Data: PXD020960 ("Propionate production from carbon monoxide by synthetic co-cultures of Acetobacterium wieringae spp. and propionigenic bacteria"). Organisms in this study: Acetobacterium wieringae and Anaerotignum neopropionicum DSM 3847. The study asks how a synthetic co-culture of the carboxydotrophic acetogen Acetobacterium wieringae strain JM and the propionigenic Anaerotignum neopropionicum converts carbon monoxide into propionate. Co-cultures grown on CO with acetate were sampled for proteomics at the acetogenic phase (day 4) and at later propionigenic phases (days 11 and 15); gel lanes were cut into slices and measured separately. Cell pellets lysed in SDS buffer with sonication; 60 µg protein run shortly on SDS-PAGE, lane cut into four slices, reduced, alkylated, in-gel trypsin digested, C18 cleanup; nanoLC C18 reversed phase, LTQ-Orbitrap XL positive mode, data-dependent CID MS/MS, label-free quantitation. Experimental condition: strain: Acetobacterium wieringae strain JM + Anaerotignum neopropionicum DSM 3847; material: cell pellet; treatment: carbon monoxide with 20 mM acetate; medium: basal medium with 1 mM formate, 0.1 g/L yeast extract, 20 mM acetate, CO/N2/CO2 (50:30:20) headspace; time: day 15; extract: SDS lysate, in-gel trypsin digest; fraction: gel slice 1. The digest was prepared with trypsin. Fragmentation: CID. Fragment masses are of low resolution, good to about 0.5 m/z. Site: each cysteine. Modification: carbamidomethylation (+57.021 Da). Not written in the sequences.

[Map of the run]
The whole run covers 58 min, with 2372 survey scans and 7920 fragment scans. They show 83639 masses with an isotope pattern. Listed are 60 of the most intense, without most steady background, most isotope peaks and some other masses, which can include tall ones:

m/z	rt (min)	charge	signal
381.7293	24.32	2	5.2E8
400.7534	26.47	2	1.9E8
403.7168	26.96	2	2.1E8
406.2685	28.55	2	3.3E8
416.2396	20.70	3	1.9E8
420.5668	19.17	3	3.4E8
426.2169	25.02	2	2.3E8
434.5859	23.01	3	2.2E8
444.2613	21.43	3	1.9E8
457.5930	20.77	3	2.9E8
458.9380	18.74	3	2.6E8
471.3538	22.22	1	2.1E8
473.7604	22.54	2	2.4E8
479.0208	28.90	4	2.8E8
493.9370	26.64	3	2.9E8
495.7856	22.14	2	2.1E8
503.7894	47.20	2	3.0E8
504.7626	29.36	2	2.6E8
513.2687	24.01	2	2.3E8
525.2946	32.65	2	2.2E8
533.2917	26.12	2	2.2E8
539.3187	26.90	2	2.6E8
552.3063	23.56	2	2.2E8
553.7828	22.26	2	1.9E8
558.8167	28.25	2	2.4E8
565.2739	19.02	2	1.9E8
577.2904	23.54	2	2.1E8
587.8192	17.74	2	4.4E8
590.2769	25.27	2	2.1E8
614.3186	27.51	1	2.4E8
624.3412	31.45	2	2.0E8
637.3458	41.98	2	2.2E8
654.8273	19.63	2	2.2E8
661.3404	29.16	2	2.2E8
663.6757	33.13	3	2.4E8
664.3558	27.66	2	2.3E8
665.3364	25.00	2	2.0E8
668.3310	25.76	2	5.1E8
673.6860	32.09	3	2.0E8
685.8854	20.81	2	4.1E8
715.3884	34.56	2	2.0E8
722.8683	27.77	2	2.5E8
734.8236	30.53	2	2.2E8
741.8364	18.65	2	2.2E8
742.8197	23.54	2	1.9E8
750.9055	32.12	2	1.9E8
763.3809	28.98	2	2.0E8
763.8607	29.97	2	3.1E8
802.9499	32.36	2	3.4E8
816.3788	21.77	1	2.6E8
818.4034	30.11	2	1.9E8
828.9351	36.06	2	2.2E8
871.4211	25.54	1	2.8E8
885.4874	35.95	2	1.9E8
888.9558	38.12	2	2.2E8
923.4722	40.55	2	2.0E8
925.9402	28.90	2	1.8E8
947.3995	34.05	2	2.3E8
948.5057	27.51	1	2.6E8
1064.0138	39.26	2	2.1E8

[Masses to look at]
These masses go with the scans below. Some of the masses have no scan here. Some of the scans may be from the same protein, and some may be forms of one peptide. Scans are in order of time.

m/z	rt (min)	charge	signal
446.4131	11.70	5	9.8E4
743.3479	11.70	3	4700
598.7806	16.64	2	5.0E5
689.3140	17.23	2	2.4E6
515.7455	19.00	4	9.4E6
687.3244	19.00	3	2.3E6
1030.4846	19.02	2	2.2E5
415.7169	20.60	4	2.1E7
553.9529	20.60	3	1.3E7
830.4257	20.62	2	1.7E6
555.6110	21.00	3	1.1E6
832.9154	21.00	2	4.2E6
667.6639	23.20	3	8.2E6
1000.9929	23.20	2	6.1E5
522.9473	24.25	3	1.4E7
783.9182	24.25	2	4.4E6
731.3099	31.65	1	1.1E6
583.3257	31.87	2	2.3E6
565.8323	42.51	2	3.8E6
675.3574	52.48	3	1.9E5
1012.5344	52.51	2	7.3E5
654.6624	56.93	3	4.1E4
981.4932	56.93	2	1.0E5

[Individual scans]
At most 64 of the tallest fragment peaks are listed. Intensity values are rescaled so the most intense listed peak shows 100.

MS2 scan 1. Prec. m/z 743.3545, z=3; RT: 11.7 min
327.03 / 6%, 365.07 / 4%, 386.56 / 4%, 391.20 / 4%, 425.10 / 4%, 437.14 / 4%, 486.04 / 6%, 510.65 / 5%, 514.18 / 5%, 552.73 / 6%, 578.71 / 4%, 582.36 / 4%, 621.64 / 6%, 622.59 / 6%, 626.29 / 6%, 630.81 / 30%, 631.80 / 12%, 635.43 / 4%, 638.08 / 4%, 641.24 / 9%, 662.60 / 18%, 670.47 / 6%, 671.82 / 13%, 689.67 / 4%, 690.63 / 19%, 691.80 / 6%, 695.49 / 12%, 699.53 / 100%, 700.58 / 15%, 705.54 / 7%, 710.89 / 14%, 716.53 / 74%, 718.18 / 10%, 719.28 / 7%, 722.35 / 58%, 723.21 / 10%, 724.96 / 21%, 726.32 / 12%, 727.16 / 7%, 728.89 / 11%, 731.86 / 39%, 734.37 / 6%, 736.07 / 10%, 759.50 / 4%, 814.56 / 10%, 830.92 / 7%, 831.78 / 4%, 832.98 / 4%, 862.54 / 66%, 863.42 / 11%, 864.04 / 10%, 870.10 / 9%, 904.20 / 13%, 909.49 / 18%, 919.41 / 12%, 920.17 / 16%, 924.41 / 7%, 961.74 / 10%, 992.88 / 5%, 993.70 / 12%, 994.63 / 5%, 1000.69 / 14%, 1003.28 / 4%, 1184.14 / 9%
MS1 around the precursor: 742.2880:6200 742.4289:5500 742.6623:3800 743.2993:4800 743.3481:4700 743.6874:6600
Interpreted peaks: y7 726.32, y12++ 582.36, y14++ +HP 699.53, y17++ +PND 862.54, y18++ +N 919.41, y19++ +M(ox) 992.88, y19+++ 662.60, y20+++ +V 695.49, b4 391.20, b7 +NPN 716.53, y7 isotope 727.16
Plausible peptides:
- GSVM(ox)NPNDHPHGGGEGRAPIGR (prob. 90%)
Protein: Large ribosomal subunit protein uL2 (rplB, A0A1F2PKA0, Acetobacterium wieringae)

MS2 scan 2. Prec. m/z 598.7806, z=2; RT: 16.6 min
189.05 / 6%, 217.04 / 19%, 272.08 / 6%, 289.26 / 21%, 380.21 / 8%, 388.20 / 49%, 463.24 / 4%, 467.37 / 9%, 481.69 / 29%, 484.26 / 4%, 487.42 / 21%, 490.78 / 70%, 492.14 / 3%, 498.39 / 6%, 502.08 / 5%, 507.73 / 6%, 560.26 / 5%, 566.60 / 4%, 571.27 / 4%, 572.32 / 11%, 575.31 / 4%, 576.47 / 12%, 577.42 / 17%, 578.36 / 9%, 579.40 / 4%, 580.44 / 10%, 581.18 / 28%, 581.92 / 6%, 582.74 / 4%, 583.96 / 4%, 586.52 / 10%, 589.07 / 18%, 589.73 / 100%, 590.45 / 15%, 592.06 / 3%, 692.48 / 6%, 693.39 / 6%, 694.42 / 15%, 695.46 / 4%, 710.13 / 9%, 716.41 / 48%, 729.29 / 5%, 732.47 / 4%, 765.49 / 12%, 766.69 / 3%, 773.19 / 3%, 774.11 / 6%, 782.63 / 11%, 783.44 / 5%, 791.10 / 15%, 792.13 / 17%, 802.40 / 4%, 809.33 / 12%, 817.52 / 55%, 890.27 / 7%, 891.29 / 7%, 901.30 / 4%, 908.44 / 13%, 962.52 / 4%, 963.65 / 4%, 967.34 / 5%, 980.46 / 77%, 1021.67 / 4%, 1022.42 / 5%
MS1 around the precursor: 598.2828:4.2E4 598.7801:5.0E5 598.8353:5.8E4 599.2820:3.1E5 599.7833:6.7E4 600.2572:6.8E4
Interpreted peaks: y2 +NR 289.26, y3 +V 388.20, y4 +V 487.42, y6 +ND 716.41, y7 +T 817.52, y8 +Y 980.46, y8++ 490.78, b2 +SE 217.04, b3 +Y 380.21, b6 +TND 710.13, b7 +V 809.33, b8 +V 908.44, b9 +N 1022.42, y2-NH3 272.08, y8-H2O 962.52, b4-H2O 463.24, b6-NH3 693.39, a2 189.05, precursor-H2O++ 589.73
Plausible peptides:
- SEYTNDVVNR (prob. 99%)
Protein: endopeptidase La (LNN31_10930, A0ABY6H9Z2, Acetobacterium wieringae)

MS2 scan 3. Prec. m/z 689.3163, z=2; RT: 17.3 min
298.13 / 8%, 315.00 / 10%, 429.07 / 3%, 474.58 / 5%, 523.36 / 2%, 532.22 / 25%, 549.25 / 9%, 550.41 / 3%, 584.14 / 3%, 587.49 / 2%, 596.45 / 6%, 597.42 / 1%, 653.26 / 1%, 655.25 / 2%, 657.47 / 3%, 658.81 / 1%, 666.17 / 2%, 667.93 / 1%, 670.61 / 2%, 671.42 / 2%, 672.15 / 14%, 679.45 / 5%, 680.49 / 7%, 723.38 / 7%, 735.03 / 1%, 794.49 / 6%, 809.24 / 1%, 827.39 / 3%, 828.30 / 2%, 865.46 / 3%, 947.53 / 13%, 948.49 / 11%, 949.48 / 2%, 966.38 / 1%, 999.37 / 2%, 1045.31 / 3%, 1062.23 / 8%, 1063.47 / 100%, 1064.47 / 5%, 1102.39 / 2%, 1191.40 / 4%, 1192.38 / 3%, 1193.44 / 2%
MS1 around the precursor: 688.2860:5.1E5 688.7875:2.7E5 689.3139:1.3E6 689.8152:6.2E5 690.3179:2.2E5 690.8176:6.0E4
Interpreted peaks: y6 723.38, y7 +A 794.49, y8 +A 865.46, y10 +PT 1063.47, y10++ 532.22, y11 +Q 1191.40, y11++ 596.45, b2 +WQ 315.00, b5 +PTA 584.14, y10-H2O++ 523.36, b2-NH3 298.13, precursor-H2O++ 680.49, y10 isotope 1064.47, y11 isotope 1192.38
Plausible peptides:
- WQPTAAGM(ox)NETR (prob. 99%)
Protein: Clostridial hydrophobic W (LNN31_10435, A0ABY6H9Q5, Acetobacterium wieringae)

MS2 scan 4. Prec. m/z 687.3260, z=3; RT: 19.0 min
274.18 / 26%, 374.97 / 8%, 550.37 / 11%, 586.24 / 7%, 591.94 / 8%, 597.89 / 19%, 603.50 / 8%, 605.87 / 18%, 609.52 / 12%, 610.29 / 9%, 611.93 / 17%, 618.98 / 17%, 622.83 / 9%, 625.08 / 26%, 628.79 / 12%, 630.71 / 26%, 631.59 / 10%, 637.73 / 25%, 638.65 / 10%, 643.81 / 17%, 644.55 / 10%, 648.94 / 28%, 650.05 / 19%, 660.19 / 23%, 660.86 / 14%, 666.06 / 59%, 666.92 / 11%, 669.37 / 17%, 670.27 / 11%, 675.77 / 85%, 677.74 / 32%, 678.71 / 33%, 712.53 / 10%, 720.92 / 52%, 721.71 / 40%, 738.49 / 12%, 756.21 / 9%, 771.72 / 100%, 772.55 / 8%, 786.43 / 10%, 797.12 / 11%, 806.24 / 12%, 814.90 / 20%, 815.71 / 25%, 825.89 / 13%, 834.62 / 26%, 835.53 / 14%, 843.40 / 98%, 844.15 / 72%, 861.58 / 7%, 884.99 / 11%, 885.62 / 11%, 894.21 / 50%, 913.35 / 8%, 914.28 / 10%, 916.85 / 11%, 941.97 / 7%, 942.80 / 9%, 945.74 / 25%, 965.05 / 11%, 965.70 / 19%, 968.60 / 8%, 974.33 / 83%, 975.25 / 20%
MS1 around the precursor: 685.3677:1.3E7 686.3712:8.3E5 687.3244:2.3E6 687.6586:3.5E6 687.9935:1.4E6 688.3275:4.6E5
Interpreted peaks: y2 +VR 274.18, y4 +FE 550.37, y6 +VH 786.43, y11++ 648.94, y13++ +GS 720.92, y14++ +T 771.72, y15++ +S 814.90, y16++ +G 843.40, y17++ +M(ox) 916.85, y18++ +G 945.74, y19++ +G 974.33, b14++ 637.73, b16++ +VH 756.21, b18++ +FE 894.21, y5-H2O 669.37
Plausible peptides:
- IGGM(ox)GSTGSSTANHVHFEVR (prob. 99%)
Protein: Murein hydrolase activator EnvC (envC_1, A0A1F2PFL5, Acetobacterium wieringae)

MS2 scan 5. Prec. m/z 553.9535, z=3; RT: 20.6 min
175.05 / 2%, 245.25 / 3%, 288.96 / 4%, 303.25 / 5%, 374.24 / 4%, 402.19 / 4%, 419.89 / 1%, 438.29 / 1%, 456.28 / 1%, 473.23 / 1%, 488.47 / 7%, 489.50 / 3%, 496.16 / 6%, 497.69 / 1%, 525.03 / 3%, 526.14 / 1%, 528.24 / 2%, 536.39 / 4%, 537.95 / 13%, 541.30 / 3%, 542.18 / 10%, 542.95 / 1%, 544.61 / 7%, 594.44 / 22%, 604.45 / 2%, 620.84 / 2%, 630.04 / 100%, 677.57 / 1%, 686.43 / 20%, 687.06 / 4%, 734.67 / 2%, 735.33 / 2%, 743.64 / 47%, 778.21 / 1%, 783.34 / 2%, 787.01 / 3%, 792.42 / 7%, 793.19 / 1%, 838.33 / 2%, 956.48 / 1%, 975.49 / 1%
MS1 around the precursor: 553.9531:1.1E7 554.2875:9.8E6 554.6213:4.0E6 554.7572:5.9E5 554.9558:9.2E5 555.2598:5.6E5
Interpreted peaks: y2 +KR 303.25, y4++ +GE 245.25, y8 975.49, y8++ 488.47, y9++ +V 537.95, y10++ +L 594.44, y11++ +A 630.04, y12++ +I 686.43, y14++ +SN 787.01, y14+++ 525.03, b3 +SSN 288.96, b4 +I 402.19, a4 374.24, y13++ or b14++ 743.64
Plausible peptides:
- SSNIALVHYADGEKR (prob. 99%)
Protein: Large ribosomal subunit protein uL2 (rplB, A0A1F2PKA0, Acetobacterium wieringae)

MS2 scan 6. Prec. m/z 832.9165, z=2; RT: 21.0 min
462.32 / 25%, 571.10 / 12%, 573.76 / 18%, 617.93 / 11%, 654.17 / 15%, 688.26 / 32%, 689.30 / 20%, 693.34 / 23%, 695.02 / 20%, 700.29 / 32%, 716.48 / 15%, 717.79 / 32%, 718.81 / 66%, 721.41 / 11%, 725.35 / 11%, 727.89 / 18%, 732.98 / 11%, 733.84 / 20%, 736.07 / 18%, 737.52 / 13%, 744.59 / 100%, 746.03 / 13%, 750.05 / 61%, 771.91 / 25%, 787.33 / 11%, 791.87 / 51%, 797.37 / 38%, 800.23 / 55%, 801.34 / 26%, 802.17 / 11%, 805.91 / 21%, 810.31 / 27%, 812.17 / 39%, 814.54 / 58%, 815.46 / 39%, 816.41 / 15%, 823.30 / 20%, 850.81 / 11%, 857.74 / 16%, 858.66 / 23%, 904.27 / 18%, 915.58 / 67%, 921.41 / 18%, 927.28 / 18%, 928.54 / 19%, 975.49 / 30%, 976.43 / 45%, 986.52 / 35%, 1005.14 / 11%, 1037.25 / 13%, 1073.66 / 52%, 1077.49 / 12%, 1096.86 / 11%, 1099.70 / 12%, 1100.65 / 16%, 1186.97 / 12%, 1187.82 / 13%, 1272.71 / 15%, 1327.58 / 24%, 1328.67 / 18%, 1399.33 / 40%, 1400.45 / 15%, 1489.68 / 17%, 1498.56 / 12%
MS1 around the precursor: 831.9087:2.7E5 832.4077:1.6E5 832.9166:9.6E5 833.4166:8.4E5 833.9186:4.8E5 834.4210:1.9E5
Interpreted peaks: y7 744.59, y8 +N 858.66, y9 +G 915.58, y10 +A 986.52, y11 +S 1073.66, y14++ +TDV 695.02, b9 921.41
Plausible peptides:
- IYTDVSAGNPSSGQLR (prob. 90%)
Protein: Peptidase C1A papain C-terminal domain-containing protein (FXB42_02615, A0A5D0WXY4, Acetobacterium wieringae)

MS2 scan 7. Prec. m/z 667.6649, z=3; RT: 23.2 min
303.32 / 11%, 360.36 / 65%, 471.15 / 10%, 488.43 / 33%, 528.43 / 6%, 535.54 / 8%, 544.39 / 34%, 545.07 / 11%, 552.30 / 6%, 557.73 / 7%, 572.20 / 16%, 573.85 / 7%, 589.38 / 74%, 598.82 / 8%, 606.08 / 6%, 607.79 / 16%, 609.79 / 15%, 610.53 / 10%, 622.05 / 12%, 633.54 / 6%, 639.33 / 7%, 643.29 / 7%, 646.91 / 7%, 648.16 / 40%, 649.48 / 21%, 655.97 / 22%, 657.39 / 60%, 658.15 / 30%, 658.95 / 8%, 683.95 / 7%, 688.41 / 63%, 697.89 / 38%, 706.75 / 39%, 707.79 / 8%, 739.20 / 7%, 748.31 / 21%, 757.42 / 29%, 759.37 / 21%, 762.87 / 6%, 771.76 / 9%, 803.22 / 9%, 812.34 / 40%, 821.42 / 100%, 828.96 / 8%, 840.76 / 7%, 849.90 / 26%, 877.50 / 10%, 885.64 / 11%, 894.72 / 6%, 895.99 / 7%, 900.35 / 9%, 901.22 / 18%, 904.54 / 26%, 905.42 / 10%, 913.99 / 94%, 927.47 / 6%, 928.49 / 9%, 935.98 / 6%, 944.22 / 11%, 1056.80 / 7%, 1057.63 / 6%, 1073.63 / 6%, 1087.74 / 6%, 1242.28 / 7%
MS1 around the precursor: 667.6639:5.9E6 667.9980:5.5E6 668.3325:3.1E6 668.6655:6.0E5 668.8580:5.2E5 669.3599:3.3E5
Interpreted peaks: y2 +QR 303.32, y3 +G 360.36, y4 +Q 488.43, y5 +T 589.38, y6 +V 688.41, y7 +A 759.37, y10 +EGQ 1073.63, b9 928.49, b11++ +EG 557.73, b12++ +Q 622.05, b13++ +A 657.39, b14++ +V 706.75, b15++ +T 757.42, b16++ +Q 821.42, b17++ +G 849.90, b18++ +Q 913.99, y10-H2O++ 528.43, b14-H2O++ 697.89
Plausible peptides:
- GHFSSVDVVEGQAVTQGQR (prob. 99%)
Protein: Murein hydrolase activator EnvC (envC_1, A0A1F2PFL5, Acetobacterium wieringae)

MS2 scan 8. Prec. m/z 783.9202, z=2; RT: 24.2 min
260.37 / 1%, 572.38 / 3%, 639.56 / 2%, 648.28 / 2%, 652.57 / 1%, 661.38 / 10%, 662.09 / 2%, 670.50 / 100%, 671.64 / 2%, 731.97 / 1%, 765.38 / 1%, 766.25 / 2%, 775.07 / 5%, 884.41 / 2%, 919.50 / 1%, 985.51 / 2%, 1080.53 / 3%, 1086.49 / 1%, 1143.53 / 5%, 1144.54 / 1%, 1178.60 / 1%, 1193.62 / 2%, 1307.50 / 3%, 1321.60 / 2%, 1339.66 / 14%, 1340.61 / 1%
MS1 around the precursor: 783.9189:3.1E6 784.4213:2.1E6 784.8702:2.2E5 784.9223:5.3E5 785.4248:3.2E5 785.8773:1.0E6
Interpreted peaks: y5 648.28, y7 +VH 884.41, y8 +T 985.51, y10 +GT 1143.53, y10++ 572.38, y12 +PV 1339.66, y12++ 670.50, b9 919.50, b11 +CV 1178.60, b12 +E 1307.50, y12-H2O 1321.60, y12-H2O++ 661.38, b8-NH3 765.38, precursor-H2O++ 775.07, y10 isotope 1144.54, y12 isotope 1340.61
Plausible peptides:
- NIPVGTTVHCVELK (prob. 99%)
Protein: Large ribosomal subunit protein uL2 (rplB, A0A1F2PKA0, Acetobacterium wieringae)

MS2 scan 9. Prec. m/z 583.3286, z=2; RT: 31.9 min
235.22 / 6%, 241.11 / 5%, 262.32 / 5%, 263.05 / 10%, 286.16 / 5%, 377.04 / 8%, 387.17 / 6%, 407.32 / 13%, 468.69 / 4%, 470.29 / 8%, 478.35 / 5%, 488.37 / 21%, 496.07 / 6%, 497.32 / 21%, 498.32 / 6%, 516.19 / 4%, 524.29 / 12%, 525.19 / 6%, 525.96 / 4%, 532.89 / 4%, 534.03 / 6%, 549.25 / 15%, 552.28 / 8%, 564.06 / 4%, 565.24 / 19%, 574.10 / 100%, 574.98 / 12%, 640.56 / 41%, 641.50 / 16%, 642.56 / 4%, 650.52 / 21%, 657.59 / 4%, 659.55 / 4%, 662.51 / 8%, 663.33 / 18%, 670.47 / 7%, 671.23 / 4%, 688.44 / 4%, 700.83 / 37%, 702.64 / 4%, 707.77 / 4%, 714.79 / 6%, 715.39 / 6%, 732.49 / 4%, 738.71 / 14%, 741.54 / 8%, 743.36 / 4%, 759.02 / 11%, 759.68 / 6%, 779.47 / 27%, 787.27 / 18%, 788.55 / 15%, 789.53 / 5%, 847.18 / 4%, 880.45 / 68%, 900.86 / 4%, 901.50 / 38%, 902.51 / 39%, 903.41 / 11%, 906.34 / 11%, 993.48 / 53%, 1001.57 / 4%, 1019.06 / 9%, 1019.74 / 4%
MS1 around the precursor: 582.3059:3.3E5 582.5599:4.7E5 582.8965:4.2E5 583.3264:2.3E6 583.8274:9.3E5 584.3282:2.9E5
Interpreted peaks: y3 +FIK 407.32, y4 +A 478.35, y5 +A 549.25, y6 +T 650.52, y7 +E 779.47, y8 +T 880.45, y9 +L 993.48, y9++ 497.32, y10++ +A 532.89, b3 +TAL 286.16, b4 +T 387.17, b5 +E 516.19, b7 +TA 688.44, b9 +AF 906.34, b10-H2O 1001.57, y9-H2O++ or a5 488.37, precursor-H2O++ 574.10
Plausible peptides:
- TALTETAAFIK (prob. 99%)
Protein: Clostridial hydrophobic W (LNN31_10435, A0ABY6H9Q5, Acetobacterium wieringae)

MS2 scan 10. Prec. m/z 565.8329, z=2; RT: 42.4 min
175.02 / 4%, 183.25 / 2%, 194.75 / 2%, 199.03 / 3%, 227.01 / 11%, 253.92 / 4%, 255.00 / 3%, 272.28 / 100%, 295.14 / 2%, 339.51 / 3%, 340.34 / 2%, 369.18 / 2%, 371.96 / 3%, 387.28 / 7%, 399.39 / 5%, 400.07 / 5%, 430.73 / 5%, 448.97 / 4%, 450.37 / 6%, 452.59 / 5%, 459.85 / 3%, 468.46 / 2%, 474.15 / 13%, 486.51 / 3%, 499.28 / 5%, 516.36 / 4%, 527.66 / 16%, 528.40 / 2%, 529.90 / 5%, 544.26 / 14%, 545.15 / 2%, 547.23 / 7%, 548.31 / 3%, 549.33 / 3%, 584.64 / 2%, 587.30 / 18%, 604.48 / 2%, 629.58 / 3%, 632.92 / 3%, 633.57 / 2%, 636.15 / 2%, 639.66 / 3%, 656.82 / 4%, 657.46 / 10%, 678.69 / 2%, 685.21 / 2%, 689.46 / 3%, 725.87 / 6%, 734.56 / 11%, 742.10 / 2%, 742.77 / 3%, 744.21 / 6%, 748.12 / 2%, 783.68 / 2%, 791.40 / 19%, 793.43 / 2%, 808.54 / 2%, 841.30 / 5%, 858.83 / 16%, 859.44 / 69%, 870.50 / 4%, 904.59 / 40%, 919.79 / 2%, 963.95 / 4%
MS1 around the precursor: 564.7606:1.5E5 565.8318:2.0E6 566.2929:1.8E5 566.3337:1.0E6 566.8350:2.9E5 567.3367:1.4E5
Interpreted peaks: -
Plausible peptides: not identified

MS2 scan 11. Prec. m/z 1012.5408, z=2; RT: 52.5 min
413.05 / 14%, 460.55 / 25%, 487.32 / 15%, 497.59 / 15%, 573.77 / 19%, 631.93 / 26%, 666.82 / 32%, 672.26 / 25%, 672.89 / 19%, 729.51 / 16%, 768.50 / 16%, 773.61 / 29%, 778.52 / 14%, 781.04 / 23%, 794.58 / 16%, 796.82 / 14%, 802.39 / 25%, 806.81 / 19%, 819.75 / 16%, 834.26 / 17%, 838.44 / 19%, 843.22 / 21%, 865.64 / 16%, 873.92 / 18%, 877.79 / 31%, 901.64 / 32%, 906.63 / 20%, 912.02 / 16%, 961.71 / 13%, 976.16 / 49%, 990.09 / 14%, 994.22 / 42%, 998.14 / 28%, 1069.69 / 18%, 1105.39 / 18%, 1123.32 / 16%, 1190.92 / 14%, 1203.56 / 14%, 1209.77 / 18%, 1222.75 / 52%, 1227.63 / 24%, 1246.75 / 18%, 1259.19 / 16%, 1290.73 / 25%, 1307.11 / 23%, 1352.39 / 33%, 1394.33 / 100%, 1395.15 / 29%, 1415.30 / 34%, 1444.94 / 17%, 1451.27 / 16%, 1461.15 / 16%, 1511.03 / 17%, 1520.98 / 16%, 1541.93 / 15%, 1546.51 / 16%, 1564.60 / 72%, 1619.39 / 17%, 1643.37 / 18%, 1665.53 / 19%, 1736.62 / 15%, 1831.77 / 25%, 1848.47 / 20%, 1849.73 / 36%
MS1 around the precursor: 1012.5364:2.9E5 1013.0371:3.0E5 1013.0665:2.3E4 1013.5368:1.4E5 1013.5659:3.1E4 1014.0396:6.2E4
Interpreted peaks: y6 672.26, y8 +TQ 901.64, b10 1123.32, b12 +TQ 1352.39, b14 +VI 1564.60, b15 +T 1665.53, b16 +A 1736.62, b17 +I 1849.73, b10-H2O 1105.39, b14-H2O 1546.51, b17-H2O 1831.77
Plausible peptides:
- STDFLTTEEVTQVITAIR (prob. 90%)
Protein: Murein hydrolase activator EnvC (envC_1, A0A1F2PFL5, Acetobacterium wieringae)

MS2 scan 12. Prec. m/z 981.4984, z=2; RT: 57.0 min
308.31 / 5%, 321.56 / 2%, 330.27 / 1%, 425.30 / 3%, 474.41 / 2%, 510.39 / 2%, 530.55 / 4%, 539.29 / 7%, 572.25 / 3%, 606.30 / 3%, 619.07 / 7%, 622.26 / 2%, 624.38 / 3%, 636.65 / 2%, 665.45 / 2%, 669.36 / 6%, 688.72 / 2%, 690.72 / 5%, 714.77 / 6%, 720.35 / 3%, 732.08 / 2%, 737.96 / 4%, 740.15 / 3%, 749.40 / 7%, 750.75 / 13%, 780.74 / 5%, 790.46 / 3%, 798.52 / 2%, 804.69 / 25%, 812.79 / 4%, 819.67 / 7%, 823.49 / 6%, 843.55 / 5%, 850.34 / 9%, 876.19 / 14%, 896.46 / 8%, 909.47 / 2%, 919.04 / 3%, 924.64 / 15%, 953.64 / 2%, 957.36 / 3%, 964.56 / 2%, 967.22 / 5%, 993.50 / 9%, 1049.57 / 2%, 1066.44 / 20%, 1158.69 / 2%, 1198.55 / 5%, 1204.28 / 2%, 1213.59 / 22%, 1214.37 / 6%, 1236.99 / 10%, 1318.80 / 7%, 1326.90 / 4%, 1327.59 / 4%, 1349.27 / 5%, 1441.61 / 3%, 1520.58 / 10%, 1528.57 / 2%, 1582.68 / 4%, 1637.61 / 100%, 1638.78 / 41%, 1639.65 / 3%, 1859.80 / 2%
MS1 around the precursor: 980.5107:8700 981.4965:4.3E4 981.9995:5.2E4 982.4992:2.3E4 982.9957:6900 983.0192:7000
Interpreted peaks: y8 1066.44, y9 +F 1213.59, y11 +DI 1441.61, y13 +PV 1637.61, y14++ +L 876.19, y15++ +P 924.64, b7 749.40, b8 +F 896.46, y8-NH3 1049.57, b9-H2O 993.50, y13 isotope 1638.78
Plausible peptides:
- NPLPVDIFDFNCLIER (prob. 99%)
Protein: Clostridial hydrophobic W (LNN31_10435, A0ABY6H9Q5, Acetobacterium wieringae)

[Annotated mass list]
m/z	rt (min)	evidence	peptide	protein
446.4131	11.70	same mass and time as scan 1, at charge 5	GSVM(ox)NPNDHPHGGGEGRAPIGR	rplB
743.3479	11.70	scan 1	GSVM(ox)NPNDHPHGGGEGRAPIGR	rplB
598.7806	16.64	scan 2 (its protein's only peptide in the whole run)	SEYTNDVVNR	endopeptidase La (A0ABY6H9Z2) (rests on one peptide)
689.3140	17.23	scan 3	WQPTAAGM(ox)NETR	Clostridial hydrophobic W (A0ABY6H9Q5)
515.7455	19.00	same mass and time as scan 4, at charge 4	IGGM(ox)GSTGSSTANHVHFEVR	Murein hydrolase activator EnvC (A0A1F2PFL5)
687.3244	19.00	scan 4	IGGM(ox)GSTGSSTANHVHFEVR	Murein hydrolase activator EnvC (A0A1F2PFL5)
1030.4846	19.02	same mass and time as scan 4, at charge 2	IGGM(ox)GSTGSSTANHVHFEVR	Murein hydrolase activator EnvC (A0A1F2PFL5)
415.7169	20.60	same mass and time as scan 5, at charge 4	SSNIALVHYADGEKR	rplB
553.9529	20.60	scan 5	SSNIALVHYADGEKR	rplB
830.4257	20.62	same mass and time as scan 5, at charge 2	SSNIALVHYADGEKR	rplB
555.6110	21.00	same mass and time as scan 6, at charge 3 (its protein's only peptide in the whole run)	IYTDVSAGNPSSGQLR	Peptidase C1A papain C-terminal domain-containing protein (A0A5D0WXY4) (rests on one peptide)
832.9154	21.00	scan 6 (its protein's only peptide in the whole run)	IYTDVSAGNPSSGQLR	Peptidase C1A papain C-terminal domain-containing protein (A0A5D0WXY4) (rests on one peptide)
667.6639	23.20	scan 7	GHFSSVDVVEGQAVTQGQR	Murein hydrolase activator EnvC (A0A1F2PFL5)
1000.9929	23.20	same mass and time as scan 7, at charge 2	GHFSSVDVVEGQAVTQGQR	Murein hydrolase activator EnvC (A0A1F2PFL5)
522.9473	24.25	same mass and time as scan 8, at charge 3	NIPVGTTVHCVELK	rplB
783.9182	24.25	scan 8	NIPVGTTVHCVELK	rplB
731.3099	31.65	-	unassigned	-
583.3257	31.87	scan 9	TALTETAAFIK	Clostridial hydrophobic W (A0ABY6H9Q5)
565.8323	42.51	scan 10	unassigned	-
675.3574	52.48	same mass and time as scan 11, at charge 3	STDFLTTEEVTQVITAIR	Murein hydrolase activator EnvC (A0A1F2PFL5)
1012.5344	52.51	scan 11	STDFLTTEEVTQVITAIR	Murein hydrolase activator EnvC (A0A1F2PFL5)
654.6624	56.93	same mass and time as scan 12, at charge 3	NPLPVDIFDFNCLIER	Clostridial hydrophobic W (A0ABY6H9Q5)
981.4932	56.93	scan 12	NPLPVDIFDFNCLIER	Clostridial hydrophobic W (A0ABY6H9Q5)

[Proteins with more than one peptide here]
- Scans 1, 5 and 8: 3 peptides of Large ribosomal subunit protein uL2 (rplB, A0A1F2PKA0, Acetobacterium wieringae). These scans cover residues 88-102, 134-147 and 222-243 of its 277 residues.
- Scans 3, 9 and 12: 3 peptides of Clostridial hydrophobic W (LNN31_10435, A0ABY6H9Q5, Acetobacterium wieringae). These scans cover residues 373-383, 397-412 and 720-731 of its 1015 residues.
- Scans 4, 7 and 11: 3 peptides of Murein hydrolase activator EnvC (envC_1, A0A1F2PFL5, Acetobacterium wieringae). These scans cover residues 127-144 and 390-428 of its 448 residues.